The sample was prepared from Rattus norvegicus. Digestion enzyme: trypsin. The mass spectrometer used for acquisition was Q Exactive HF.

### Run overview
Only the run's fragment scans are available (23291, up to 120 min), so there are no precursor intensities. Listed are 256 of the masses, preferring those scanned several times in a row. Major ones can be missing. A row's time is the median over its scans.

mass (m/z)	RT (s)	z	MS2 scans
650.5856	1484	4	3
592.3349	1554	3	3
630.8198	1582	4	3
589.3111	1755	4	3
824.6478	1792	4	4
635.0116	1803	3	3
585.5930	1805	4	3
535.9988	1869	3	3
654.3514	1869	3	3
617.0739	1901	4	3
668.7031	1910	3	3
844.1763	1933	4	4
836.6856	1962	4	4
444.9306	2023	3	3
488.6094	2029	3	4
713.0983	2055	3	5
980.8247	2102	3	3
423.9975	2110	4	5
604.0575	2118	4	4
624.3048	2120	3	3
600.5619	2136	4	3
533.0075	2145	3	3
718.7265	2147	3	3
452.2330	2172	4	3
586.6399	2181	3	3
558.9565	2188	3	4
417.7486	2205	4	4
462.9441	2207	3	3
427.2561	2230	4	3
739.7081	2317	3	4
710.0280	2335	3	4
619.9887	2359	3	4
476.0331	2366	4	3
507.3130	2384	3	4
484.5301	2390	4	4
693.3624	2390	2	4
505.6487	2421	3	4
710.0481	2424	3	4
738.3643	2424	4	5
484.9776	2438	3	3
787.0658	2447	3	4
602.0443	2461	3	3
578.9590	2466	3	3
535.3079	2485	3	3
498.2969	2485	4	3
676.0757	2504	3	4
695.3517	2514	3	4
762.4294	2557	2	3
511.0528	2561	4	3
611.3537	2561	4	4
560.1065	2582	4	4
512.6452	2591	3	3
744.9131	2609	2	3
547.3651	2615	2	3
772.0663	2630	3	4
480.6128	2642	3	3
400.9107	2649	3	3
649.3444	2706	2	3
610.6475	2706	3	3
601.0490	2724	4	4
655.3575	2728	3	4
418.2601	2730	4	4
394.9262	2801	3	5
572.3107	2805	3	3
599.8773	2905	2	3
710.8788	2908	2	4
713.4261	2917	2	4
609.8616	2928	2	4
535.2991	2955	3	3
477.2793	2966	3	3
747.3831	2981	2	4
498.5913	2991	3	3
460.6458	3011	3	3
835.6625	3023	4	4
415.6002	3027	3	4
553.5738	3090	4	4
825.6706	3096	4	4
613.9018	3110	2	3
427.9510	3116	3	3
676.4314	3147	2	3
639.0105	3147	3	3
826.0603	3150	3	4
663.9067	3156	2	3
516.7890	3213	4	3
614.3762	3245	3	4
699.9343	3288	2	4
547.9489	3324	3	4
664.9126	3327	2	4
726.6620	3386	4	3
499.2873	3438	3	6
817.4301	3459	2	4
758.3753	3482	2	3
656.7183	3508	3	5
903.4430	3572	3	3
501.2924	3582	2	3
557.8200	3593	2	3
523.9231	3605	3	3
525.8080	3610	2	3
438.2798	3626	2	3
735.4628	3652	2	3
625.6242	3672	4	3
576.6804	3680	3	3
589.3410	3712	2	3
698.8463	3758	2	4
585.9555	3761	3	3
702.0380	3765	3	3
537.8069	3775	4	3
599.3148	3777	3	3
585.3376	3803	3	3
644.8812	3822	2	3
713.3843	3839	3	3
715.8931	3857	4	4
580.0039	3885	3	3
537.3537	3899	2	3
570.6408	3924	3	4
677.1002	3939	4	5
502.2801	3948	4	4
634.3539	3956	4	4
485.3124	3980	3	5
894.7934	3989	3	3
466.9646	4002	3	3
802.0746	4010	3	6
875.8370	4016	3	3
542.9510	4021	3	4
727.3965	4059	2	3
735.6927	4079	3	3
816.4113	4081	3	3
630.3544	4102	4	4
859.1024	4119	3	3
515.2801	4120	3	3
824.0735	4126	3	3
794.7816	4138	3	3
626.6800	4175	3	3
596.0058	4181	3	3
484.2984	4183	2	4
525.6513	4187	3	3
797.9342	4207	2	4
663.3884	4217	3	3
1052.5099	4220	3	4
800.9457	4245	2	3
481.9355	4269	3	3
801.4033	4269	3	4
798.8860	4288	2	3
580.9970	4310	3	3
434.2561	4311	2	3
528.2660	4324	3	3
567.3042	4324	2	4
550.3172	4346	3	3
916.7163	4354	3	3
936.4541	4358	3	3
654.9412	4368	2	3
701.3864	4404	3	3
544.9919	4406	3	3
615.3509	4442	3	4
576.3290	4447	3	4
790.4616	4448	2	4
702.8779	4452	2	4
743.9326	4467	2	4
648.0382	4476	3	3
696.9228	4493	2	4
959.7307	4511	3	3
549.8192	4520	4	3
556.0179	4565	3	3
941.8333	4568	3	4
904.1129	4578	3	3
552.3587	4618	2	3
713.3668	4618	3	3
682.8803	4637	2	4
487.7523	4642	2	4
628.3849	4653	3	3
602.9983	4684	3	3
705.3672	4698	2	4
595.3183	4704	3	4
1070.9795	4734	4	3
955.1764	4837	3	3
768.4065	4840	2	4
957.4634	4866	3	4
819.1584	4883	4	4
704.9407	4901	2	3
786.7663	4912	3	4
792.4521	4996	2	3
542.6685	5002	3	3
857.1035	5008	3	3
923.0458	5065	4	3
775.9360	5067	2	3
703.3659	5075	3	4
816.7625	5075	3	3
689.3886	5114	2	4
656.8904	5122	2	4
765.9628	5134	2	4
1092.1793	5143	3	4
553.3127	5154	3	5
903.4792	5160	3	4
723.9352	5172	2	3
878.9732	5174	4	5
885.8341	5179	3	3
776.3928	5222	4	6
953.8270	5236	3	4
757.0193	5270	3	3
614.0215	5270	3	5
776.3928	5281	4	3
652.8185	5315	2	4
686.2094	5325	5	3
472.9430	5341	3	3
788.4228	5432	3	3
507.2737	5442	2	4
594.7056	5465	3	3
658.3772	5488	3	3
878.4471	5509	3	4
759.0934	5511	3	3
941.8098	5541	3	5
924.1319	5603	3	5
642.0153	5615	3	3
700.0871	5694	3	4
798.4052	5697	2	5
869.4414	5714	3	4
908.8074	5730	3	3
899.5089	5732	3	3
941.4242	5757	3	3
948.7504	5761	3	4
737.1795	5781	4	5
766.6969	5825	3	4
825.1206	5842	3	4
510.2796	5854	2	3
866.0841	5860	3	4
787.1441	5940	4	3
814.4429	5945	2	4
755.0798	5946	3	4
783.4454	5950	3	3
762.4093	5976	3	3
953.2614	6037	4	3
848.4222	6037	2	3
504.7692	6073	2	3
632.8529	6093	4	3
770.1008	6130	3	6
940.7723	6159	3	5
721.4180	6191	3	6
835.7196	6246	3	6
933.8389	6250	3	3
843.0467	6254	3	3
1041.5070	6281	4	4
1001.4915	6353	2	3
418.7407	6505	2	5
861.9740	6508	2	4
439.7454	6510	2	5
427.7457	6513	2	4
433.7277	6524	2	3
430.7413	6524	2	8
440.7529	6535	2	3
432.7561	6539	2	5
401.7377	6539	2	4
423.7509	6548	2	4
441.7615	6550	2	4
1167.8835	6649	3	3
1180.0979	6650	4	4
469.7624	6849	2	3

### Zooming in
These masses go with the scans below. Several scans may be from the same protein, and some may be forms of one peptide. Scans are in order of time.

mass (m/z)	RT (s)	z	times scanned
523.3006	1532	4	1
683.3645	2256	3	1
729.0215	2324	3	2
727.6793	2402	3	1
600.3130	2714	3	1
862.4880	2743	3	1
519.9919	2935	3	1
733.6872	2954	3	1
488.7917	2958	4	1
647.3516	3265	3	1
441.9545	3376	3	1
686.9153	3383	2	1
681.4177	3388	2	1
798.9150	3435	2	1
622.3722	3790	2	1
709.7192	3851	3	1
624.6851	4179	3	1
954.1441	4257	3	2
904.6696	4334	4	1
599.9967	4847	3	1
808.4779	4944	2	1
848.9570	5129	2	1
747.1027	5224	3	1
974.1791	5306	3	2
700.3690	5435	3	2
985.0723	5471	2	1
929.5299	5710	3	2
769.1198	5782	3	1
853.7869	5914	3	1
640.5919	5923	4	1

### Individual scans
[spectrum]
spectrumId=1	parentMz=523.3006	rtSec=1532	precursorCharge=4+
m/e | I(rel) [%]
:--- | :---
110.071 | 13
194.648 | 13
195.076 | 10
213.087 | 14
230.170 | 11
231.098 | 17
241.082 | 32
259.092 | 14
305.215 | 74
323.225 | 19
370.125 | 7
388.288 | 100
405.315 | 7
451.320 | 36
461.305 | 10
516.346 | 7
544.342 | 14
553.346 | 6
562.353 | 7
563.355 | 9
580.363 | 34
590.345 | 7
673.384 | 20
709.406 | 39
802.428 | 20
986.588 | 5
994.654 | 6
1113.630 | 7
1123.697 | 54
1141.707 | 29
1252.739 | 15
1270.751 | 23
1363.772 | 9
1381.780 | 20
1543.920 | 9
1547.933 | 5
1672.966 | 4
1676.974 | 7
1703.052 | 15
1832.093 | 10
Ion assignments: y(1) +K(+304.21) = 451.32, y(2) +E = 580.36, y(3) +E = 709.41, y(4) +K(+304.21) = 1141.71, y(5) +E = 1270.75, y(6) +K(+304.21) = 1703.05, y(7) +E = 1832.09, b(2) +EE = 259.09, b(6) = 1381.78, y(2)-18 = 562.35, y(4)-18 = 1123.70, y(5)-18 = 1252.74, b(2)-18 = 241.08, b(3)-18 = 370.13, b(4)-18 = 802.43, b(6)-18 = 1363.77, a(2) = 231.10, int. K(+304.21)EK(+304.21) = 994.65, intact tag = 305.22
Putative IDs:
1. EEEK(+304.21)EK(+304.21)EEK(+304.21)	0.99

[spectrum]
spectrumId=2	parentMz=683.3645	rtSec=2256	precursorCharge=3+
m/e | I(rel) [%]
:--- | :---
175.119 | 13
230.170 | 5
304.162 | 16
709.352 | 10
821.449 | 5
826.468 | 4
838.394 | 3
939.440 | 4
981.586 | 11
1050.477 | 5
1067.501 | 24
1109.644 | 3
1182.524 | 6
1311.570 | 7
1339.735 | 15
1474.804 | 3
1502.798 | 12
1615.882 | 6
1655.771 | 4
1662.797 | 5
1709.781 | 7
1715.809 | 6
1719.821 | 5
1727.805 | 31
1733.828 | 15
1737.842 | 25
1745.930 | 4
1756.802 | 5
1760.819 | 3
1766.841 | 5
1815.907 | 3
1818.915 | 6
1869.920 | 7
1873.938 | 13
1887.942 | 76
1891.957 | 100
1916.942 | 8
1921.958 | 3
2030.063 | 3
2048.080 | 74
Ion assignments: y(1) +R = 175.12, y(2) +E = 304.16, y(5) +YLE = 709.35, y(6) +E = 838.39, y(7) +T = 939.44, y(8) +Q = 1067.50, y(9) +D = 1182.52, y(10) +E = 1311.57, b(3) +(+304.21)-K(+304.21)ED = 981.59, b(4) +Q = 1109.64, b(6) +TE = 1339.74, b(7) +Y = 1502.80, b(8) +L = 1615.88, y(8)-17 = 1050.48, a(7) = 1474.80, p = 2048.08
Putative IDs:
1. (+304.21)-K(+304.21)EDQTEYLEER	0.99

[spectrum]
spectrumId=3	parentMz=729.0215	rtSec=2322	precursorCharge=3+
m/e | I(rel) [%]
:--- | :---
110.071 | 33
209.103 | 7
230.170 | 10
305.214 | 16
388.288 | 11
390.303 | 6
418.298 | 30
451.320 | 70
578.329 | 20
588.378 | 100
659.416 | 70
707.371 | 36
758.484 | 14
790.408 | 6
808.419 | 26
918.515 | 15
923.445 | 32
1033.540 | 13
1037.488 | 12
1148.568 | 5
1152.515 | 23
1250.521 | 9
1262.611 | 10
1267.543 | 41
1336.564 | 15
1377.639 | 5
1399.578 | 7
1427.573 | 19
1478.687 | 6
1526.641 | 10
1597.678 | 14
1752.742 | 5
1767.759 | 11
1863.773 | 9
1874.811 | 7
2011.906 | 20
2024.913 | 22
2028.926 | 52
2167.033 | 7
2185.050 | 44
Ion assignments: y(1) +K(+304.21) = 451.32, y(2) +H = 588.38, y(3) +A = 659.42, y(4) +V = 758.48, y(5) +C(+57.02) = 918.52, y(6) +D = 1033.54, y(7) +D = 1148.57, y(8) +N = 1262.61, y(9) +D = 1377.64, y(10) +T = 1478.69, y(12) +C(+57.02)E = 1767.76, b(1) +(+304.21)-L = 418.30, b(2) +C(+57.02) = 578.33, b(3) +E = 707.37, b(4) +T = 808.42, b(5) +D = 923.45, b(6) +N = 1037.49, b(7) +D = 1152.52, b(8) +D = 1267.54, b(9) +C(+57.02) = 1427.57, b(10) +V = 1526.64, b(11) +A = 1597.68, b(4)-18 = 790.41, b(8)-17 = 1250.52, a(1) = 390.30, a(9) = 1399.58, p = 2185.05, int. AH = 209.10, immonium H = 110.07, intact tag = 305.21
Putative IDs:
1. (+304.21)-LC(+57.02)ETDNDDC(+57.02)VAHK(+304.21)	0.99

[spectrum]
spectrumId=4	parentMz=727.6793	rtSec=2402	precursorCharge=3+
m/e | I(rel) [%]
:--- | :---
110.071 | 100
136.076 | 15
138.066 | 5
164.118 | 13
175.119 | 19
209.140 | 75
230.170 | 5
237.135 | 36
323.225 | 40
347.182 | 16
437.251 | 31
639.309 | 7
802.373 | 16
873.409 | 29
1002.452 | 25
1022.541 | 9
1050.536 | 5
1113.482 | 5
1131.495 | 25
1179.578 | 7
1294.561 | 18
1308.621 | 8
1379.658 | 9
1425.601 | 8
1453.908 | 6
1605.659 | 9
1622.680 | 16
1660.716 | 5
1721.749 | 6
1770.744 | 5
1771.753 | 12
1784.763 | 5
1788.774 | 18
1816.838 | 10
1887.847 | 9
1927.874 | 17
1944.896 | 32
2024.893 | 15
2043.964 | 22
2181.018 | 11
Ion assignments: y(1) +R = 175.12, y(3) +YV = 437.25, y(5) +SD = 639.31, y(6) +Y = 802.37, y(7) +A = 873.41, y(8) +E = 1002.45, y(9) +E = 1131.50, y(10) +Y = 1294.56, y(11) +M = 1425.60, b(6) = 1050.54, b(7) +E = 1179.58, b(8) +E = 1308.62, b(9) +A = 1379.66, y(9)-18 = 1113.48, y(13)-18 = 1622.68, y(14)-18 = 1721.75, a(6) = 1022.54, p = 2181.02, immonium H = 110.07, immonium Y = 136.08
Putative IDs:
1. (+304.21)-HVQSMYEEAYSDYVR	0.99

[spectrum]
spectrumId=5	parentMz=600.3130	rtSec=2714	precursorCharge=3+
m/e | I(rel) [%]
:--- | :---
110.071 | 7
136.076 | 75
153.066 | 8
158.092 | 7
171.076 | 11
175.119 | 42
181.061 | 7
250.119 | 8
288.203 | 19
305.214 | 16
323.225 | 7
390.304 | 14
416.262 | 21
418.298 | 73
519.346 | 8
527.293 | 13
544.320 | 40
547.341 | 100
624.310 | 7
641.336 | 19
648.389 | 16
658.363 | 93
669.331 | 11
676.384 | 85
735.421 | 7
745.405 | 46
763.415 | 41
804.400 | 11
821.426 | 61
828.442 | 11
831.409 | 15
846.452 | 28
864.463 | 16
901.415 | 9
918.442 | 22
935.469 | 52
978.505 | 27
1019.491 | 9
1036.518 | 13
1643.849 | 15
Ion assignments: y(1) +R = 175.12, y(2) +L = 288.20, y(3) +Q = 416.26, y(4) +Q = 544.32, y(5) +N = 658.36, y(6) +Y = 821.43, y(7) +N = 935.47, y(8) +T = 1036.52, b(1) +(+304.21)-L = 418.30, b(2) +E = 547.34, b(3) +E = 676.38, b(4) +S = 763.42, b(5) +T = 864.46, b(6) +N = 978.51, y(1)-17 = 158.09, y(4)-17 = 527.29, y(5)-17 = 641.34, y(6)-17 = 804.40, y(7)-17 = 918.44, y(8)-17 = 1019.49, b(4)-18 = 745.41, b(5)-18 = 846.45, a(1) = 390.30, a(2) = 519.35, a(3) = 648.39, a(4) = 735.42, immonium Y = 136.08, intact tag = 305.21
Putative IDs:
1. (+304.21)-LEESTNYNQQLR	0.99

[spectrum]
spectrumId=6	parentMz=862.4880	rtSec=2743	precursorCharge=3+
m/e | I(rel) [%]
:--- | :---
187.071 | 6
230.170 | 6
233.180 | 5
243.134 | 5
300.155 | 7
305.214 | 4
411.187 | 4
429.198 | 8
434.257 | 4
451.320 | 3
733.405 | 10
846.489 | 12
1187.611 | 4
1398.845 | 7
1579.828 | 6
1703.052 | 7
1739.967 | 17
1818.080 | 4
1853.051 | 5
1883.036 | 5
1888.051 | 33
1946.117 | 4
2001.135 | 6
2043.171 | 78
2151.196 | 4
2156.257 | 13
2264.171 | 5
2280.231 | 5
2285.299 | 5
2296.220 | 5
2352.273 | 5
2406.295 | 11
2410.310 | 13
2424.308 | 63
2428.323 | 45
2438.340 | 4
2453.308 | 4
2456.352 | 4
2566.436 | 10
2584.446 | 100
Ion assignments: y(1) +K(+304.21) = 451.32, y(6) = 1703.05, y(7) +D = 1818.08, b(2) +EG = 187.07, b(3) +L = 300.16, b(4) +E = 429.20, b(4)-18 = 411.19, intact tag = 305.21
Putative IDs:
1. EGLELPEDEEEK(+304.21)K(+304.21)K(+304.21)	0.90

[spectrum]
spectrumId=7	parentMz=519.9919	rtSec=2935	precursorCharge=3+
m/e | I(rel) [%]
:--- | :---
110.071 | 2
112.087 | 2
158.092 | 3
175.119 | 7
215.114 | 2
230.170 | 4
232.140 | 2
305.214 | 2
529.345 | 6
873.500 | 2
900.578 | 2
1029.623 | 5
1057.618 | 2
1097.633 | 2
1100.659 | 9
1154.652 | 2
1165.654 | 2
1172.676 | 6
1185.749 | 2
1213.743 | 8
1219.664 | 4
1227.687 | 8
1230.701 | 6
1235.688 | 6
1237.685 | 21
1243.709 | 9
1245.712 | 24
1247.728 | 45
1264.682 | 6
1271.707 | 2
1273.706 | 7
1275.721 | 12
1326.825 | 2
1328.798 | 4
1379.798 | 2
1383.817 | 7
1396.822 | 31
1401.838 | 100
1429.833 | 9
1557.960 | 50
Ion assignments: y(1) +R = 175.12, y(2) +G = 232.14, y(5) +ALL = 529.35, b(2) +(+304.21)-YK(+304.21) = 900.58, b(3) +E = 1029.62, b(4) +A = 1100.66, b(5) +L = 1213.74, b(6) +L = 1326.83, y(1)-17 = 158.09, y(2)-17 = 215.11, a(5) = 1185.75, p = 1557.96, immonium R-17 = 112.09, intact tag = 305.21
Putative IDs:
1. (+304.21)-YK(+304.21)EALLGR	0.90

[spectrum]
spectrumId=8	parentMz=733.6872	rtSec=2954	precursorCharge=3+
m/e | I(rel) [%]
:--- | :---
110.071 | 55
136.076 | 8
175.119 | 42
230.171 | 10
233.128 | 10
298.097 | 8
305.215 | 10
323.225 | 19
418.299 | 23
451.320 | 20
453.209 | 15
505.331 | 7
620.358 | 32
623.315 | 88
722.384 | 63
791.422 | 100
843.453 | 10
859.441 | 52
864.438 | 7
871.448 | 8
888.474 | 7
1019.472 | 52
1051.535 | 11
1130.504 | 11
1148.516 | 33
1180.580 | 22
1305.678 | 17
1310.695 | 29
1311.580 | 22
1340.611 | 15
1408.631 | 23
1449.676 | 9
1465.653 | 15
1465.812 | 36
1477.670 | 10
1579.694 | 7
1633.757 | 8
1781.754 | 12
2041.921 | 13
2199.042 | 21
Ion assignments: y(1) +R = 175.12, y(3) +YD = 453.21, y(5) +GI = 623.32, y(6) +V = 722.38, y(7) +H = 859.44, y(8) +C(+57.02) = 1019.47, y(9) +E = 1148.52, y(10) +Y = 1311.58, y(11) +P = 1408.63, y(12) +G = 1465.65, y(13) +N = 1579.69, y(15) +SD = 1781.75, b(1) +(+304.21)-I = 418.30, b(2) +S = 505.33, b(3) +D = 620.36, b(5) +NG = 791.42, b(6) +P = 888.47, b(7) +Y = 1051.54, b(8) +E = 1180.58, b(9) +C(+57.02) = 1340.61, b(10) +H = 1477.67, b(12) +VG = 1633.76, y(9)-18 = 1130.50, b(6)-17 = 871.45, a(10) = 1449.68, p = 2199.04, int. C(+57.02)H = 298.10, immonium H = 110.07, immonium Y = 136.08, intact tag = 305.22
Putative IDs:
1. (+304.21)-ISDNGPYEC(+57.02)HVGIYDR	0.99

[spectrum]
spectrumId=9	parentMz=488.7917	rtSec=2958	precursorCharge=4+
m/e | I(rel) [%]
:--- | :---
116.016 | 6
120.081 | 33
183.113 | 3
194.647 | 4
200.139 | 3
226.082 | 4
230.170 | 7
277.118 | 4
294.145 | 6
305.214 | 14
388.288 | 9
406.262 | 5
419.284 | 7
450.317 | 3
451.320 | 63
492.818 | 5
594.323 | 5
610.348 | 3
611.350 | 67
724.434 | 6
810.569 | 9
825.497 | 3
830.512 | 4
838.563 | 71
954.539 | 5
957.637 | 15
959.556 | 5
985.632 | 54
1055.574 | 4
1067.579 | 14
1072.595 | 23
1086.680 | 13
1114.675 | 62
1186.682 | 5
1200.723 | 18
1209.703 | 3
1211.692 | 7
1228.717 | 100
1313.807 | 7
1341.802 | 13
Ion assignments: y(1) +K(+304.21) = 451.32, y(2) +C(+57.02) = 611.35, y(3) +L = 724.43, b(1) +(+304.21)-T = 406.26, b(2) +K(+304.21) = 838.56, b(3) +F = 985.63, b(4) +E = 1114.68, b(5) +N = 1228.72, b(6) +L = 1341.80, y(2)-17 = 594.32, b(5)-17 = 1211.69, a(2) = 810.57, a(3) = 957.64, a(4) = 1086.68, a(5) = 1200.72, a(6) = 1313.81, int. FE = 277.12, immonium F = 120.08, intact tag = 305.21
Putative IDs:
1. (+304.21)-TK(+304.21)FENLC(+57.02)K(+304.21)	0.99

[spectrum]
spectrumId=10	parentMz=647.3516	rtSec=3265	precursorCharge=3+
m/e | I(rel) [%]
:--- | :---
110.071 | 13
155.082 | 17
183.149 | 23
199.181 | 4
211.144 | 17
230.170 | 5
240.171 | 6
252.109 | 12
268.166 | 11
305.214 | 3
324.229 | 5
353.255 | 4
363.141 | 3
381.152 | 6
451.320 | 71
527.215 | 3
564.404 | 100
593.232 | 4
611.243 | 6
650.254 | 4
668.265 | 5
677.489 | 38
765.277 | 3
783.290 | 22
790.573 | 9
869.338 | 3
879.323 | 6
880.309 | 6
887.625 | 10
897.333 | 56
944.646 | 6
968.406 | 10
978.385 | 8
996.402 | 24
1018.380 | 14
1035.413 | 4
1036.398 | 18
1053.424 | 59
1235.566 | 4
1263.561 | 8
Ion assignments: y(1) +K(+304.21) = 451.32, y(2) +I = 564.40, y(3) +I = 677.49, y(4) +L = 790.57, y(5) +P = 887.63, y(6) +G = 944.65, b(2) +HN = 252.11, b(3) +E = 381.15, b(5) +ET = 611.24, b(6) +G = 668.27, b(7) +D = 783.29, b(8) +N = 897.33, b(9) +V = 996.40, b(10) +G = 1053.42, b(10)^2 = 527.22, b(12) +PL = 1263.56, b(3)-18 = 363.14, b(5)-18 = 593.23, b(6)-18 = 650.25, b(7)-18 = 765.28, b(8)-18 = 879.32, b(8)-17 = 880.31, b(9)-18 = 978.39, b(10)-18 = 1035.41, b(10)-17 = 1036.40, a(8) = 869.34, a(9) = 968.41, a(12) = 1235.57, int. GP = 155.08, int. PL-28 = 183.15, int. PL = 211.14, int. GPL = 268.17, int. PLI = 324.23, immonium H = 110.07, intact tag = 305.21
Putative IDs:
1. HNEETGDNVGPLIIK(+304.21)	0.99

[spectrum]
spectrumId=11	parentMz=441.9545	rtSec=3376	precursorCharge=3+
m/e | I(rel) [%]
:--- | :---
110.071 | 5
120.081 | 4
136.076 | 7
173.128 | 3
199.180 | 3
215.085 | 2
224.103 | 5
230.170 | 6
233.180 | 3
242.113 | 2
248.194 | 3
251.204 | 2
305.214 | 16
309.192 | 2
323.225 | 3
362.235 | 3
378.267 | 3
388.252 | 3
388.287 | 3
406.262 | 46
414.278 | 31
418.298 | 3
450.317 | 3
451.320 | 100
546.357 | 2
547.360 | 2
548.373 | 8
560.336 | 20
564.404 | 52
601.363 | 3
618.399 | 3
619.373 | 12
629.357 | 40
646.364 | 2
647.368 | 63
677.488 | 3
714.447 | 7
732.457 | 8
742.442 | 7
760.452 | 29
Ion assignments: y(1) +K(+304.21) = 451.32, y(2) +L = 564.40, y(3) +L = 677.49, b(1) +(+304.21)-T = 406.26, b(3) +PG = 560.34, b(4) +S = 647.37, b(5) +L = 760.45, b(4)-18 = 629.36, b(5)-18 = 742.44, a(1) = 378.27, a(4) = 619.37, a(5) = 732.46, int. PGS-18 = 224.10, int. PGS = 242.11, intact tag = 305.21
Putative IDs:
1. (+304.21)-TPGSLLK(+304.21)	0.99

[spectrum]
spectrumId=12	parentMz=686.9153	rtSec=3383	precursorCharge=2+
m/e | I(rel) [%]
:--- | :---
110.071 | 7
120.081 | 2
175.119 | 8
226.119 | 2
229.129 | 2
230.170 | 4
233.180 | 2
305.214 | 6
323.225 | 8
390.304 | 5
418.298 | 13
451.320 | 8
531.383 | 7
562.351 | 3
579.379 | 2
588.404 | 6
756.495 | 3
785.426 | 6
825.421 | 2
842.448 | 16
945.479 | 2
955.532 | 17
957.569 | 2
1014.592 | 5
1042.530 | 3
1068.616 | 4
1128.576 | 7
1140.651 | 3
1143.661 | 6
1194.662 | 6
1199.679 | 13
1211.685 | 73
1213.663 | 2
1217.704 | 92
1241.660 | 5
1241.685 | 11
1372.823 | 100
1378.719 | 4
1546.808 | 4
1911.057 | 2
Ion assignments: y(1) +R = 175.12, y(8) = 785.43, y(9) +G = 842.45, y(10) +L = 955.53, b(1) +(+304.21)-L = 418.30, b(2) +L = 531.38, b(3) +G = 588.40, b(5) +PA = 756.50, b(7) +NS = 957.57, b(8) +G = 1014.59, y(2)-17 = 229.13, y(9)-17 = 825.42, a(1) = 390.30, p = 1372.82, intact tag = 305.21
Putative IDs:
1. (+304.21)-LLGPANSGIAR	0.99

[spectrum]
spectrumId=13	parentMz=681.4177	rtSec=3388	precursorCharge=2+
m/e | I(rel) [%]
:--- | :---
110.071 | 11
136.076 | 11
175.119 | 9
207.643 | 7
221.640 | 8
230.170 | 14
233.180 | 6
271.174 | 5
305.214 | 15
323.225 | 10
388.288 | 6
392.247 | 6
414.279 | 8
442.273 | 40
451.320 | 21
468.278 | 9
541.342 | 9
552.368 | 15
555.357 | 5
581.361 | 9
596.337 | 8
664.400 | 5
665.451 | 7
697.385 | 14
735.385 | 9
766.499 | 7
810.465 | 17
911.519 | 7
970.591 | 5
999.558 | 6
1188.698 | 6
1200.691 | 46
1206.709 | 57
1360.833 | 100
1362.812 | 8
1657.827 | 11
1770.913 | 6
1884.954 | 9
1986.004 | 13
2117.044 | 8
Ion assignments: y(1) +K(+304.21) = 451.32, y(2) +T = 552.37, y(3) +I = 665.45, y(4) +T = 766.50, y(6) +GF = 970.59, b(1) +(+304.21)-S = 392.25, b(3) +GF = 596.34, b(4) +T = 697.39, b(5) +I = 810.47, b(6) +T = 911.52, intact tag = 305.21
Putative IDs:
1. (+304.21)-SGFTITK(+304.21)	0.99

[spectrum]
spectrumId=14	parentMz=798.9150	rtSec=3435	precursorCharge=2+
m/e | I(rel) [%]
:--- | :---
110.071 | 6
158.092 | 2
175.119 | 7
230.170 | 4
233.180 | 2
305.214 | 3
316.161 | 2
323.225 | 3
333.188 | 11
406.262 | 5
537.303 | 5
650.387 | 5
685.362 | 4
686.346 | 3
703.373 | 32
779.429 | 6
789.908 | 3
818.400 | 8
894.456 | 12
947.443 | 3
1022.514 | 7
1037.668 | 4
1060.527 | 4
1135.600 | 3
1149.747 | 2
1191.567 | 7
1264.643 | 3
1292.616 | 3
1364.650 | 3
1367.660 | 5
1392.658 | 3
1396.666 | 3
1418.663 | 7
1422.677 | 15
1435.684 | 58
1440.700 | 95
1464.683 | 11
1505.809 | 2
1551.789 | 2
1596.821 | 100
Ion assignments: y(1) +R = 175.12, y(3) +GT = 333.19, y(6) +QLE = 703.37, y(7) +D = 818.40, y(8) +E = 947.44, y(9) +L = 1060.53, y(10) +M = 1191.57, b(1) +(+304.21)-T = 406.26, b(2) +M = 537.30, b(3) +L = 650.39, b(4) +E = 779.43, b(5) +D = 894.46, b(6) +Q = 1022.51, b(7) +L = 1135.60, b(8) +E = 1264.64, y(1)-17 = 158.09, y(3)-17 = 316.16, y(6)-18 = 685.36, y(6)-17 = 686.35, p-18^2 = 789.91, p = 1596.82, intact tag = 305.21
Putative IDs:
1. (+304.21)-TMLEDQLEGTR	0.99

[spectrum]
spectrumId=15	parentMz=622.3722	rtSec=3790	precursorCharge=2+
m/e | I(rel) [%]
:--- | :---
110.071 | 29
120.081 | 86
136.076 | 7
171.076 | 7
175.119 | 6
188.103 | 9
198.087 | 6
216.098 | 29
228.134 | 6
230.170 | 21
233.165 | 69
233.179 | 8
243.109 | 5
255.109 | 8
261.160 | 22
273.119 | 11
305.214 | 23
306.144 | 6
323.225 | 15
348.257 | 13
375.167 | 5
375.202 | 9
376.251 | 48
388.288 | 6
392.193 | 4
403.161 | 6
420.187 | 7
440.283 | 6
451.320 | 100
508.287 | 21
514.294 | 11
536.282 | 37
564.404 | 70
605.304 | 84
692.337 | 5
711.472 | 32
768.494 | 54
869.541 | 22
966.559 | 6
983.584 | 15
Ion assignments: y(1) +K(+304.21) = 451.32, y(2) +L = 564.40, y(3) +F = 711.47, y(5) +GT = 869.54, y(6) +N = 983.58, b(2) +LF = 261.16, b(3) +N = 375.20, y(6)-17 = 966.56, a(2) = 233.17, int. NGT-18 = 255.11, int. NGT = 273.12, int. GTF = 306.14, int. FNGT = 420.19, immonium F = 120.08, intact tag = 305.21
Putative IDs:
1. LFNGTFLK(+304.21)	0.98

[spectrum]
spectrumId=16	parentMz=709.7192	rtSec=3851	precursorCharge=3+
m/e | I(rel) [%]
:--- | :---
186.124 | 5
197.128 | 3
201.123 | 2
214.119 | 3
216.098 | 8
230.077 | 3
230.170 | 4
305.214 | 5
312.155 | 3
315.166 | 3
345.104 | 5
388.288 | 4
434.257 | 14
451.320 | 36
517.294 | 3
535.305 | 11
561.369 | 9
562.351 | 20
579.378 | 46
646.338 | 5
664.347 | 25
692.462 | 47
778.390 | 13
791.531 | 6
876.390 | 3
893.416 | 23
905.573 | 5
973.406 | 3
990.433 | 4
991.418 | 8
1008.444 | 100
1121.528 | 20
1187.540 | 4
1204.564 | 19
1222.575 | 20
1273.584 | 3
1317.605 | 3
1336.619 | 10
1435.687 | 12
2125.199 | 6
Ion assignments: y(1) +K(+304.21) = 451.32, y(2) +Q = 579.38, y(3) +I = 692.46, y(4) +V = 791.53, y(5) +N = 905.57, b(1) +(+304.21)-E = 434.26, b(2) +T = 535.31, b(3) +E = 664.35, b(4) +N = 778.39, b(5) +D = 893.42, b(6) +D = 1008.44, b(7) +L = 1121.53, b(8) +T = 1222.58, b(9) +N = 1336.62, b(10) +V = 1435.69, y(2)-18 = 561.37, y(2)-17 = 562.35, b(2)-18 = 517.29, b(3)-18 = 646.34, b(5)-17 = 876.39, b(6)-18 = 990.43, b(6)-17 = 991.42, b(8)-18 = 1204.56, int. NV-28 = 186.12, int. NV = 214.12, int. TN = 216.10, int. ND = 230.08, int. TNV = 315.17, int. NDD = 345.10, intact tag = 305.21
Putative IDs:
1. (+304.21)-ETENDDLTNVIQK(+304.21)	0.99

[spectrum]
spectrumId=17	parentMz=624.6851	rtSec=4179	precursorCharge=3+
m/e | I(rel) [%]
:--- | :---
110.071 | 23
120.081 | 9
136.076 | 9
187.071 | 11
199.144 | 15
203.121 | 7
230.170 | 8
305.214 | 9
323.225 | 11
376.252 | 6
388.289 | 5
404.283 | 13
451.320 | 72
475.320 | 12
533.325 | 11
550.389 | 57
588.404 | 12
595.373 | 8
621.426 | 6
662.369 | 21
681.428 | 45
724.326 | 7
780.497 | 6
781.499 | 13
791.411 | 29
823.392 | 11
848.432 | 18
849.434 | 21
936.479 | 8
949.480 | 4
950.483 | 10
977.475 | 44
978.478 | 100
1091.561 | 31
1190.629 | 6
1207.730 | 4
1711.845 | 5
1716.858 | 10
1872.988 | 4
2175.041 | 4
Ion assignments: y(1) +K(+304.21) = 451.32, y(3) +GS = 595.37, b(7) = 724.33, b(8) +V = 823.39, b(9) +L = 936.48, immonium H = 110.07, intact tag = 305.21
Putative IDs:
1. THDGLAEVLVLEGSK(+304.21)	0.70

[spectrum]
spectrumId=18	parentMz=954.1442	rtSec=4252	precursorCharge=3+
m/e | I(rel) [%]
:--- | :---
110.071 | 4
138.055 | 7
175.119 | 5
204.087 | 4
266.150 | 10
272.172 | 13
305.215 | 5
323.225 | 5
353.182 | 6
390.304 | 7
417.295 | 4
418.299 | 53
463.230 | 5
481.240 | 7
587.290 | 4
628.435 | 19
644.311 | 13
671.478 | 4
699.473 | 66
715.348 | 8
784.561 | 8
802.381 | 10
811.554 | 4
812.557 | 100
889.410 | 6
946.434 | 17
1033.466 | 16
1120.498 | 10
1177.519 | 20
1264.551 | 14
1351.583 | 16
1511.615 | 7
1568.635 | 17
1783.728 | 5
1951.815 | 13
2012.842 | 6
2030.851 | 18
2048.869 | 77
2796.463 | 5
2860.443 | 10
Ion assignments: y(1) +R = 175.12, y(2) +P = 272.17, y(6) = 587.29, y(7) +G = 644.31, y(8) +A = 715.35, y(9) +S = 802.38, y(10) +S = 889.41, y(11) +G = 946.43, y(12) +S = 1033.47, y(13) +S = 1120.50, y(14) +G = 1177.52, y(15) +S = 1264.55, y(16) +S = 1351.58, y(17) +C(+57.02) = 1511.62, y(18) +G = 1568.64, y(20) +SQ = 1783.73, y(22) +PA = 1951.82, y(23) +P = 2048.87, b(1) +(+304.21)-L = 418.30, b(3) +PL = 628.44, b(4) +A = 699.47, b(5) +L = 812.56, y(23)-18 = 2030.85, a(1) = 390.30, a(4) = 671.48, a(5) = 784.56, int. PPA = 266.15, int. PPAS = 353.18, int. PPASQ = 481.24, intact tag = 305.22
Putative IDs:
1. (+304.21)-LPLALPPASQGC(+57.02)SSGSSGSSAGGSGNPR	0.99

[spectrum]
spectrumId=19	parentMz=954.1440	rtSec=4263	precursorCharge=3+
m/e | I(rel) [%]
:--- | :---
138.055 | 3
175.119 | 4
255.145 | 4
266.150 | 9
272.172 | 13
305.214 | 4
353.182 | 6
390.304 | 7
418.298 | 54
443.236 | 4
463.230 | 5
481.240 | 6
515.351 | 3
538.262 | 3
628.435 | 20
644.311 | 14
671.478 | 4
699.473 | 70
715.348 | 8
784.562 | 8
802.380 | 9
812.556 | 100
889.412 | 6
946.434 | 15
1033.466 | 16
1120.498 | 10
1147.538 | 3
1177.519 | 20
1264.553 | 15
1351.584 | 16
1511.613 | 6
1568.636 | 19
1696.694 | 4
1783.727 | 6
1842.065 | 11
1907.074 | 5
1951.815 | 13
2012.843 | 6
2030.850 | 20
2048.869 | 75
The same precursor as scan 18 and at about the same time. The peaks in common include that scan's y(14), y(15), y(16), y(17), y(18), y(20), y(22) and y(23).
Ion assignments: y(1) +R = 175.12, y(2) +P = 272.17, y(4) +GN = 443.24, y(7) +GGS = 644.31, y(8) +A = 715.35, y(9) +S = 802.38, y(10) +S = 889.41, y(11) +G = 946.43, y(12) +S = 1033.47, y(13) +S = 1120.50, y(14) +G = 1177.52, y(15) +S = 1264.55, y(16) +S = 1351.58, y(17) +C(+57.02) = 1511.61, y(18) +G = 1568.64, y(19) +Q = 1696.69, y(20) +S = 1783.73, y(22) +PA = 1951.82, y(23) +P = 2048.87, b(1) +(+304.21)-L = 418.30, b(2) +P = 515.35, b(3) +L = 628.44, b(4) +A = 699.47, b(5) +L = 812.56, y(2)-17 = 255.15, y(23)-18 = 2030.85, a(1) = 390.30, a(4) = 671.48, a(5) = 784.56, int. PPA = 266.15, int. PPAS = 353.18, int. PPASQ = 481.24, int. PPASQG = 538.26, intact tag = 305.21
Putative IDs:
1. (+304.21)-LPLALPPASQGC(+57.02)SSGSSGSSAGGSGNPR	0.99

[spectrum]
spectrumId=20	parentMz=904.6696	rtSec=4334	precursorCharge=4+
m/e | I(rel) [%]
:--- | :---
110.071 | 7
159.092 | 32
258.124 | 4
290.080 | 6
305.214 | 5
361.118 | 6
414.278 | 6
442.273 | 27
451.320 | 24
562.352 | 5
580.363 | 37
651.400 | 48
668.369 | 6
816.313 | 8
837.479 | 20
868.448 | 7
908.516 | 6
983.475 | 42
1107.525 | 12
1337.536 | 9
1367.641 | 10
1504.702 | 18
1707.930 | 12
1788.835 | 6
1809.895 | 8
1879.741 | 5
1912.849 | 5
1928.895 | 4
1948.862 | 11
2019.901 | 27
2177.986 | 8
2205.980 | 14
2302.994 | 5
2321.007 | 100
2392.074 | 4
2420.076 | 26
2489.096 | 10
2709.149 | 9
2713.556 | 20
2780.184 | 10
Ion assignments: y(1) +K(+304.21) = 451.32, y(2) +E = 580.36, y(3) +A = 651.40, y(4) +W = 837.48, y(5) +A = 908.52, b(1) +(+304.21)-H = 442.27, b(3) +PE = 668.37, b(5) +AE = 868.45, b(6) +D = 983.48, b(10) = 1367.64, b(11) +H = 1504.70, y(2)-18 = 562.35, a(1) = 414.28, int. AW = 258.12, int. C(+57.02)E = 290.08, int. C(+57.02)EA = 361.12, int. PWC(+57.02)AWD = 816.31, immonium H = 110.07, immonium W = 159.09, intact tag = 305.21
Putative IDs:
1. (+304.21)-HPEAEDPSAEHPWC(+57.02)AWDVC(+57.02)EAWAEK(+304.21)	0.90

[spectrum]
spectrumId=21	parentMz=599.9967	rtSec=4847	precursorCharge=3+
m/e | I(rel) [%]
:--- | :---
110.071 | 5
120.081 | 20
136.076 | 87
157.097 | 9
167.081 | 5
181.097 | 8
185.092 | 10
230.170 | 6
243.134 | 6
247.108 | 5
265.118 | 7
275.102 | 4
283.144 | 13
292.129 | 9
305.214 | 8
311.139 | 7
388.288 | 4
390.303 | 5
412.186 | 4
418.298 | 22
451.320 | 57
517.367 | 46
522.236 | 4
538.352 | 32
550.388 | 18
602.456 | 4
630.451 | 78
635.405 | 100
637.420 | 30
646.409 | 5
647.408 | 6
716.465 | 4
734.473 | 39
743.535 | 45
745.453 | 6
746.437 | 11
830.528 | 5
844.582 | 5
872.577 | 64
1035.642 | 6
Ion assignments: y(1) +K(+304.21) = 451.32, y(2) +V = 550.39, y(3) +S = 637.42, y(4) +P = 734.47, b(2) +YF = 311.14, y(4)-18 = 716.47, b(4)-18 = 522.24, a(2) = 283.14, int. TYF = 412.19, immonium F = 120.08, immonium Y = 136.08, intact tag = 305.21
Putative IDs:
1. YFQTYFLTPSVK(+304.21)	0.90

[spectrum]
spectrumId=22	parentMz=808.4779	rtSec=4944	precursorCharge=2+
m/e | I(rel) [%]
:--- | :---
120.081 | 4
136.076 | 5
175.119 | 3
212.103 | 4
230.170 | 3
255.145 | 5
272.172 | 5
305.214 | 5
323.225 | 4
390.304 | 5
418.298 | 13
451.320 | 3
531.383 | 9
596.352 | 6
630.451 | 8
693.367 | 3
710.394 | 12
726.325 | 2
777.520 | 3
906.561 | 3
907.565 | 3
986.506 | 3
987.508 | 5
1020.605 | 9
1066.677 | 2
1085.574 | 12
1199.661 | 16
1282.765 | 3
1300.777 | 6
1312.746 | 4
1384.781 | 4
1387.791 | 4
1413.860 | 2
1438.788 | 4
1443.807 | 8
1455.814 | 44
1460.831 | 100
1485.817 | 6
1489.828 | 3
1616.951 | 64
Ion assignments: y(1) +R = 175.12, y(2) +P = 272.17, y(5) +PNI = 596.35, y(6) +N = 710.39, y(8) +FE = 986.51, y(9) +V = 1085.57, b(1) +(+304.21)-L = 418.30, b(2) +I = 531.38, b(3) +V = 630.45, b(4) +F = 777.52, b(5) +E = 906.56, b(6) +N = 1020.61, y(2)-17 = 255.15, y(6)-17 = 693.37, a(1) = 390.30, immonium F = 120.08, intact tag = 305.21, b(5) isotope = 907.57
Putative IDs:
1. (+304.21)-LIVFENPNIPR	0.99

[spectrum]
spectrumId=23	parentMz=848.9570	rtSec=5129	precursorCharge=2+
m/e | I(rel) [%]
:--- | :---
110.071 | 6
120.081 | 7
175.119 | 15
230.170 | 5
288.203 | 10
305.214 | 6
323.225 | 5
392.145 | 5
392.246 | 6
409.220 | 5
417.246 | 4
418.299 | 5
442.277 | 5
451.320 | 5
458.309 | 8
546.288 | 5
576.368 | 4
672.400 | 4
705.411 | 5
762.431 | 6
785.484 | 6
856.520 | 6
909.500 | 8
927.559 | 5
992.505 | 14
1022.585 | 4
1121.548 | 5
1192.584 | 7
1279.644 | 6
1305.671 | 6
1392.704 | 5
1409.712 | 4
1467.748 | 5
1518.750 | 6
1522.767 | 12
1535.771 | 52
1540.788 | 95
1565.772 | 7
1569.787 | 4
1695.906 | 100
Ion assignments: y(1) +R = 175.12, y(2) +L = 288.20, y(3) +E = 417.25, y(4) +E = 546.29, y(8) = 992.51, y(9) +E = 1121.55, y(10) +A = 1192.58, y(11) +L = 1305.67, b(1) +(+304.21)-S = 392.25, b(3) +LA = 576.37, b(4) +E = 705.41, b(5) +G = 762.43, b(6) +F = 909.50, b(7) +L = 1022.59, b(10) +EEE = 1409.71, immonium F = 120.08, intact tag = 305.21
Putative IDs:
1. (+304.21)-SLAEGFLEEELR	0.99

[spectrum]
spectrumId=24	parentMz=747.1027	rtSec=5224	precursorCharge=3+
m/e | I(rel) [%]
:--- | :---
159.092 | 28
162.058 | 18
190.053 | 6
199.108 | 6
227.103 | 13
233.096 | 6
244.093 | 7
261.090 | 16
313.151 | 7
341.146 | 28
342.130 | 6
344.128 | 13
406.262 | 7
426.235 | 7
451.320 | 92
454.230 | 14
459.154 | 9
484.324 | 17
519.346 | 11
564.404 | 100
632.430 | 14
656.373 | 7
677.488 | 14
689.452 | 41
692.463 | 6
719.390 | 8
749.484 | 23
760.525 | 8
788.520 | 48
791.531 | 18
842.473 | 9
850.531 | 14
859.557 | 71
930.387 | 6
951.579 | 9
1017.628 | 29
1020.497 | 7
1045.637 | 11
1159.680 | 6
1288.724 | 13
Ion assignments: y(1) +K(+304.21) = 451.32, y(2) +I = 564.40, y(3) +Q = 692.46, y(4) +G = 749.48, y(5) +T = 850.53, y(6) +T = 951.58, b(1) +(+304.21)-T = 406.26, b(2) +I = 519.35, b(3) +L = 632.43, b(4) +G = 689.45, b(5) +V = 788.52, b(6) +A = 859.56, b(7) +W = 1045.64, b(8) +N = 1159.68, b(9) +E = 1288.72, a(5) = 760.53, int. NE = 244.09, immonium W = 159.09
Putative IDs:
1. (+304.21)-TILGVAWNETTGQIK(+304.21)	0.99

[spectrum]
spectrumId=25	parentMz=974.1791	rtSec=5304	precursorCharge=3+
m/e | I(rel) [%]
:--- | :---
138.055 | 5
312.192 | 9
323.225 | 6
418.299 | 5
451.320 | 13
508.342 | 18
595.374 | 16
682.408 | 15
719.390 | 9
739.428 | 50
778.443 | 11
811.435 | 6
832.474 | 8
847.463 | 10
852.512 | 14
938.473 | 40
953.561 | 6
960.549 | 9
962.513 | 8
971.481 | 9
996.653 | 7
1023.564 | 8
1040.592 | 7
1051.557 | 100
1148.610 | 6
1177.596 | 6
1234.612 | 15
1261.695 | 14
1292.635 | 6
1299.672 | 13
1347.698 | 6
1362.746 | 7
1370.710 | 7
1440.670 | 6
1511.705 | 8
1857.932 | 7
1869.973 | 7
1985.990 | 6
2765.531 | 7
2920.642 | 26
Ion assignments: y(1) +K(+304.21) = 451.32, y(2) +G = 508.34, y(3) +S = 595.37, y(4) +S = 682.41, y(5) +G = 739.43, y(6) +L = 852.51, y(7) +T = 953.56, y(8) +S = 1040.59, y(11) +GSD = 1299.67, y(12) +A = 1370.71, y(17) = 1869.97, b(1) +(+304.21)-L = 418.30, b(4) +SSW = 778.44, b(5) +C(+57.02) = 938.47, b(6) +I = 1051.56, b(7) +P = 1148.61, b(8) +L = 1261.70, b(9) +T = 1362.75, y(8)-17 = 1023.56, int. PLT = 312.19
Putative IDs:
1. (+304.21)-LSSWC(+57.02)IPLTSTAGSDSTLGSSGK(+304.21)	0.99

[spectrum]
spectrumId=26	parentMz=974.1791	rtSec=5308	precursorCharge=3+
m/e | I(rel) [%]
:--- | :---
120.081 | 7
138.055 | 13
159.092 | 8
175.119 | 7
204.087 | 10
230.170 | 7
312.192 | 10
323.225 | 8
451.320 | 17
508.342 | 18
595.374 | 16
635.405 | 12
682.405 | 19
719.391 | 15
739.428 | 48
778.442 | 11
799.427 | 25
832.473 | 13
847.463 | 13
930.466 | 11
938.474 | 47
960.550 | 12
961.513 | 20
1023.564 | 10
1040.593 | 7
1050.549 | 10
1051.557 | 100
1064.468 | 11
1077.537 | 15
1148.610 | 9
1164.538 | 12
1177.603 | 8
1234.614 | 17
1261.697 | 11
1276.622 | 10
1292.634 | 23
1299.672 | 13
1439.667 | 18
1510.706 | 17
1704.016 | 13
Same precursor as scan 25 and at about the same time. Shared peaks include that scan's b(8), y(1), y(2), y(3), y(4), y(5), y(8) and y(11).
Ion assignments: y(1) +K(+304.21) = 451.32, y(2) +G = 508.34, y(3) +S = 595.37, y(4) +S = 682.41, y(5) +G = 739.43, y(8) +STL = 1040.59, y(11) +GSD = 1299.67, b(4) = 778.44, b(5) +C(+57.02) = 938.47, b(6) +I = 1051.56, b(7) +P = 1148.61, b(8) +L = 1261.70, y(8)-17 = 1023.56, int. PLT = 312.19, immonium W = 159.09
Putative IDs:
1. (+304.21)-LSSWC(+57.02)IPLTSTAGSDSTLGSSGK(+304.21)	0.99
Further peaks fit a co-eluting peptide: (+304.21)-ELHDMFVDM(+15.99)AMLVESQGEMIDR, 3+, precursor 972.79. Ions: y(1) = 175.12, b(4) = 799.43, b(5) = 930.47, y(9) = 1064.47, b(6) = 1077.54, y(11) = 1276.62

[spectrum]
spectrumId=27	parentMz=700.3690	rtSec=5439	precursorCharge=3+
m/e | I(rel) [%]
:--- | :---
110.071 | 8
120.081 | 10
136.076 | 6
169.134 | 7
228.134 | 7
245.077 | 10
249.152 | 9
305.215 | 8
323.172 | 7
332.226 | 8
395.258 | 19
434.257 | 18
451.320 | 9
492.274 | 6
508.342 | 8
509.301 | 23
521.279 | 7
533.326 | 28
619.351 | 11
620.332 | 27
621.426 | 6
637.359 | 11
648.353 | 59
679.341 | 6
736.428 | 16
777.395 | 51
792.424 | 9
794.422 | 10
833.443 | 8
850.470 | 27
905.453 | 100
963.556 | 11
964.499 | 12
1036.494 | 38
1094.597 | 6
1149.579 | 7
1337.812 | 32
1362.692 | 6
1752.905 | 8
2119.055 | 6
Ion assignments: b(3) +(+304.21)-QQS = 648.35, b(5) +AN = 833.44, b(9)-18 = 1362.69, immonium Y = 136.08, intact tag = 305.22
Putative IDs:
1. (+304.21)-QQSANDYIRARTESR	0.30

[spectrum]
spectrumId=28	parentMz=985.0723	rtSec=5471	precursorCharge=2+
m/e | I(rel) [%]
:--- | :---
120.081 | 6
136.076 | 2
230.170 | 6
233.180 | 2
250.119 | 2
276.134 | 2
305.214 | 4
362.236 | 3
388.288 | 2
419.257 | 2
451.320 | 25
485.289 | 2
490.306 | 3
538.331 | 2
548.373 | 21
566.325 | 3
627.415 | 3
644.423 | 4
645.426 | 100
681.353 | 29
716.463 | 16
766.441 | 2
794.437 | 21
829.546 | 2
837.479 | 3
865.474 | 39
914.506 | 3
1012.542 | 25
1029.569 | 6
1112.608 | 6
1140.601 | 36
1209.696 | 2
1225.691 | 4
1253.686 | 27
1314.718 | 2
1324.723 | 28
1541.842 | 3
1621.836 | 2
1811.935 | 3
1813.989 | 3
Ion assignments: y(1) +K(+304.21) = 451.32, y(2) +P = 548.37, y(3) +P = 645.43, y(4) +A = 716.46, y(5) +L = 829.55, b(1) +(+304.21)-G = 362.24, b(2) +G = 419.26, b(3) +F = 566.33, b(4) +D = 681.35, b(5) +L = 794.44, b(6) +A = 865.47, b(7) +F = 1012.54, b(8) +Q = 1140.60, b(9) +L = 1253.69, b(10) +A = 1324.72, y(3)-18 = 627.42, a(3) = 538.33, a(5) = 766.44, a(6) = 837.48, a(8) = 1112.61, a(9) = 1225.69, int. FQ = 276.13, immonium F = 120.08, intact tag = 305.21
Putative IDs:
1. (+304.21)-GGFDLAFQLAPPK(+304.21)	0.99

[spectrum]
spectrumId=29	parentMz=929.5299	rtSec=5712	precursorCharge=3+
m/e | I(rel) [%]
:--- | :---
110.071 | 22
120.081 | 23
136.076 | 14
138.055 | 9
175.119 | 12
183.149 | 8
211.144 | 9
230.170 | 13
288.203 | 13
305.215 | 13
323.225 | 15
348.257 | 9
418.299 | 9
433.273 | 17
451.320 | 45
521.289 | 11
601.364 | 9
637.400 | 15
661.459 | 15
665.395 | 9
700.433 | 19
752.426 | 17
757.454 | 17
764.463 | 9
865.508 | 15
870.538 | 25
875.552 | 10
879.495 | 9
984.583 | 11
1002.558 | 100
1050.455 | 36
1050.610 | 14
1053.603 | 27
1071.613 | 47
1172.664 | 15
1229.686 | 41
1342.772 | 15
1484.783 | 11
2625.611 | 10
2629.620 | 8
Ion assignments: y(1) +R = 175.12, y(2) +L = 288.20, y(10) = 1002.56, y(12) +GI = 1172.66, y(13) +G = 1229.69, y(14) +L = 1342.77, b(1) +(+304.21)-Q = 433.27, b(3) +PA = 601.36, b(4) +V = 700.43, b(5) +G = 757.45, b(6) +I = 870.54, b(7) +N = 984.58, b(8) +S = 1071.61, b(8)-18 = 1053.60, int. PL-28 = 183.15, int. PL = 211.14, immonium Y = 136.08, intact tag = 305.22
Putative IDs:
1. (+304.21)-QPAVGINSPLYLGGIPTSTGLSALR	0.99

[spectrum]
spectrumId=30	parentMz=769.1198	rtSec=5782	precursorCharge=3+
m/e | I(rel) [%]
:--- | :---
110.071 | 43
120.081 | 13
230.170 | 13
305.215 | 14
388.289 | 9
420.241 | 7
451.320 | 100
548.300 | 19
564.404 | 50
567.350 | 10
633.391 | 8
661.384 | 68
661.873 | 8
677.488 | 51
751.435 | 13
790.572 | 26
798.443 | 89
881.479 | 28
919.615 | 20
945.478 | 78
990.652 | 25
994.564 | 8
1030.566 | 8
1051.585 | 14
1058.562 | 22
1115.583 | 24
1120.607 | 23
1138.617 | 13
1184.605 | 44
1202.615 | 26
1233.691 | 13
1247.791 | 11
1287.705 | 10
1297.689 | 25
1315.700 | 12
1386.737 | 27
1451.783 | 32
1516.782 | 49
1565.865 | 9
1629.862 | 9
Ion assignments: y(1) +K(+304.21) = 451.32, y(2) +L = 564.40, y(3) +L = 677.49, y(4) +I = 790.57, y(5) +E = 919.62, y(6) +A = 990.65, y(9) +GSL = 1247.79, b(1) +(+304.21)-D = 420.24, b(3) +GA = 548.30, b(4) +L = 661.38, b(5) +H = 798.44, b(6) +M(+15.99) = 945.48, b(7) +I = 1058.56, b(8) +G = 1115.58, b(9) +S = 1202.62, b(10) +L = 1315.70, b(11) +A = 1386.74, b(6)-64 = 881.48, b(7)-64 = 994.56, b(8)-64 = 1051.59, b(9)-64 = 1138.62, b(9)-18 = 1184.61, b(10)-18 = 1297.69, b(12)-64 = 1451.78, a(4) = 633.39, a(7) = 1030.57, a(10) = 1287.71, immonium H = 110.07, intact tag = 305.22
Putative IDs:
1. (+304.21)-DGALHM(+15.99)IGSLAEILLK(+304.21)	0.99

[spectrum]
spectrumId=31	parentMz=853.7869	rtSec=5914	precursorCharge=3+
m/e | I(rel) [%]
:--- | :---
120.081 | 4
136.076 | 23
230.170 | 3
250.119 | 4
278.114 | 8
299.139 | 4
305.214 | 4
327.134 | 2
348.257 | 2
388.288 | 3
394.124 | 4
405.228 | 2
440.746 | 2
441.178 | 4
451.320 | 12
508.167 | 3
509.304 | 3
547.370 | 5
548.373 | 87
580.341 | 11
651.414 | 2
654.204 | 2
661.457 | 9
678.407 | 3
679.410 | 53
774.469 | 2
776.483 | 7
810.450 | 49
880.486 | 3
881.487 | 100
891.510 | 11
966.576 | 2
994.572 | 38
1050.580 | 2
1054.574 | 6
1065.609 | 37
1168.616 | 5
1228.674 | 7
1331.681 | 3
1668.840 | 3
Ion assignments: y(1) +K(+304.21) = 451.32, y(2) +P = 548.37, y(3) +L = 661.46, y(4) +D = 776.48, y(5) +D = 891.51, y(6) +Y = 1054.57, y(7) +N = 1168.62, y(8) +Y = 1331.68, b(2) +(+304.21)-GF = 509.30, b(3) +A = 580.34, b(4) +V = 679.41, b(5) +M = 810.45, b(6) +A = 881.49, b(7) +L = 994.57, b(8) +A = 1065.61, b(9) +Y = 1228.67, b(12) +YNY = 1668.84, a(4) = 651.41, a(7) = 966.58, int. YN-28 = 250.12, int. YN = 278.11, int. YY-28 = 299.14, int. YY = 327.13, int. YDD = 394.12, int. YYN = 441.18, int. NYDD = 508.17, immonium F = 120.08, immonium Y = 136.08, intact tag = 305.21
Putative IDs:
1. (+304.21)-GFAVMALAYYNYDDLPK(+304.21)	0.99

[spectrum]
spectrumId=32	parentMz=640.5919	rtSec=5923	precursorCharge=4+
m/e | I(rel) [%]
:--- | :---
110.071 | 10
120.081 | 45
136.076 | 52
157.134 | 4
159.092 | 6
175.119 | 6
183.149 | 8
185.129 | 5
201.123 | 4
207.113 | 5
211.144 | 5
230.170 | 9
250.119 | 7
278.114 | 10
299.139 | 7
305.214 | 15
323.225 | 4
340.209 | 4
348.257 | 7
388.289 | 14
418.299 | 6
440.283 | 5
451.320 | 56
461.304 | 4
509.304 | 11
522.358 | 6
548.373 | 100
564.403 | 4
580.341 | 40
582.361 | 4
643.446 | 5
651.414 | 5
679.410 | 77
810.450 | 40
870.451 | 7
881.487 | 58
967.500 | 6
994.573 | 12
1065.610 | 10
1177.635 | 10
The same neutral mass as scan 31, at another charge and at about the same time. Recurring here: scan 31's b(3), b(4), b(5), b(6), b(7), b(8), y(1) and y(2).
Ion assignments: y(1) +K(+304.21) = 451.32, y(2) +P = 548.37, b(2) +(+304.21)-GF = 509.30, b(3) +A = 580.34, b(4) +V = 679.41, b(5) +M = 810.45, b(6) +A = 881.49, b(7) +L = 994.57, b(8) +A = 1065.61, y(3)-18 = 643.45, a(4) = 651.41, int. AL-28 = 157.13, int. LP-28 = 183.15, int. AL = 185.13, int. LP = 211.14, int. YN-28 = 250.12, int. YN = 278.11, immonium F = 120.08, immonium Y = 136.08, intact tag = 305.21
Putative IDs:
1. (+304.21)-GFAVMALAYYNYDDLPK(+304.21)	0.99

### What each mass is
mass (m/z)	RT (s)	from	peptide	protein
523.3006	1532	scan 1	EEEK(+304.21)EK(+304.21)EEK(+304.21)	Hsp90aa1
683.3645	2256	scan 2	(+304.21)-K(+304.21)EDQTEYLEER	Hsp90aa1 (or a close relative)
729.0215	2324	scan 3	(+304.21)-LC(+57.02)ETDNDDC(+57.02)VAHK(+304.21)	Slit3
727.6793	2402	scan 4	(+304.21)-HVQSMYEEAYSDYVR	Tspan2
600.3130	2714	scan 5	(+304.21)-LEESTNYNQQLR	Ccdc88a
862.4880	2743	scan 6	EGLELPEDEEEK(+304.21)K(+304.21)K(+304.21)	Hsp90aa1 (or a close relative)
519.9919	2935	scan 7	(+304.21)-YK(+304.21)EALLGR	Arhgdia
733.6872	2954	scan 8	(+304.21)-ISDNGPYEC(+57.02)HVGIYDR	Igsf21
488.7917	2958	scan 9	(+304.21)-TK(+304.21)FENLC(+57.02)K(+304.21)	Hsp90aa1
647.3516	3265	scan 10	HNEETGDNVGPLIIK(+304.21)	Cisd1
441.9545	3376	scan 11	(+304.21)-TPGSLLK(+304.21)	Amer2
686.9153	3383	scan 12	(+304.21)-LLGPANSGIAR	Nme7
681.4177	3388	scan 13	(+304.21)-SGFTITK(+304.21)	Nme7
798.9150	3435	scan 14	(+304.21)-TMLEDQLEGTR	Ccdc88a
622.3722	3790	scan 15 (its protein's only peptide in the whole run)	LFNGTFLK(+304.21)	Ccz1 (rests on one peptide)
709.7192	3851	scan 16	(+304.21)-ETENDDLTNVIQK(+304.21)	Ipo7
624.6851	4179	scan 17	THDGLAEVLVLEGSK(+304.21) (uncertain)	Amer2, if the peptide is right
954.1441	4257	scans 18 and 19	(+304.21)-LPLALPPASQGC(+57.02)SSGSSGSSAGGSGNPR	Hspbp1
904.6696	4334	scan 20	(+304.21)-HPEAEDPSAEHPWC(+57.02)AWDVC(+57.02)EAWAEK(+304.21)	Gnl1
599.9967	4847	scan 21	YFQTYFLTPSVK(+304.21)	Gnl1
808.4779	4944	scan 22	(+304.21)-LIVFENPNIPR	Igsf21
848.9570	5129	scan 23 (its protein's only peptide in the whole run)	(+304.21)-SLAEGFLEEELR	Smug1 (rests on one peptide)
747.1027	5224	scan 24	(+304.21)-TILGVAWNETTGQIK(+304.21)	Ufsp2
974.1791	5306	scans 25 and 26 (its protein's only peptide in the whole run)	(+304.21)-LSSWC(+57.02)IPLTSTAGSDSTLGSSGK(+304.21)	Pex2 (rests on one peptide)
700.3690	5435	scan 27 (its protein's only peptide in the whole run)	(+304.21)-QQSANDYIRARTESR (only a guess)	Cmtm4, if the peptide is right (rests on one peptide)
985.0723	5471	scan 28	(+304.21)-GGFDLAFQLAPPK(+304.21)	Ufsp2
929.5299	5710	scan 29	(+304.21)-QPAVGINSPLYLGGIPTSTGLSALR	Slit3
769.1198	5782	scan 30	(+304.21)-DGALHM(+15.99)IGSLAEILLK(+304.21)	Ipo7
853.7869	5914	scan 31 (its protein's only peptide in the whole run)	(+304.21)-GFAVMALAYYNYDDLPK(+304.21)	Acot2 (or a close relative) (rests on one peptide)
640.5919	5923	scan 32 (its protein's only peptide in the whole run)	(+304.21)-GFAVMALAYYNYDDLPK(+304.21)	Acot2 (or a close relative) (rests on one peptide)

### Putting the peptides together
- Scans 1, 2, 6 and 9: 4 peptides of Heat shock protein HSP 90-alpha (Hsp90aa1, P82995). These scans cover residues 191-201, 242-250, 548-561 and 567-574 of its 733 residues. 2 of the peptides could also come from a close relative.
- Scans 3 and 29: 2 peptides of Slit homolog 3 protein (Slit3, O88280). These scans cover residues 1070-1082 and 1268-1292 of its 1523 residues.
- Scans 5 and 14: 2 peptides of Coiled coil domain containing 88A (Ccdc88a, A0ABK0LW68). These scans cover residues 361-371 and 983-994 of its 2016 residues.
- Scans 8 and 22: 2 peptides of Immunoglobulin superfamily member 21 (Igsf21, M0RAS4). These scans cover residues 108-123 and 428-438 of its 468 residues.
- Scans 12 and 13: 2 peptides of Nucleoside diphosphate kinase homolog 7 (Nme7, Q9QXL7). These scans cover residues 135-141 and 194-204 of its 395 residues.
- Scans 16 and 30: 2 peptides of Importin 7 (Predicted), isoform CRA_c (Ipo7, A6I801). These scans cover residues 430-445 and 552-564 of its 1038 residues.
- Scans 20 and 21: 2 peptides of Guanine nucleotide-binding protein-like 1 (Gnl1, Q6MG06). These scans cover residues 397-408 and 461-485 of its 607 residues.
- Scans 24 and 28: 2 peptides of Ufm1-specific protease 2 (Ufsp2, Q5XIB4). These scans cover residues 9-21 and 399-413 of its 461 residues.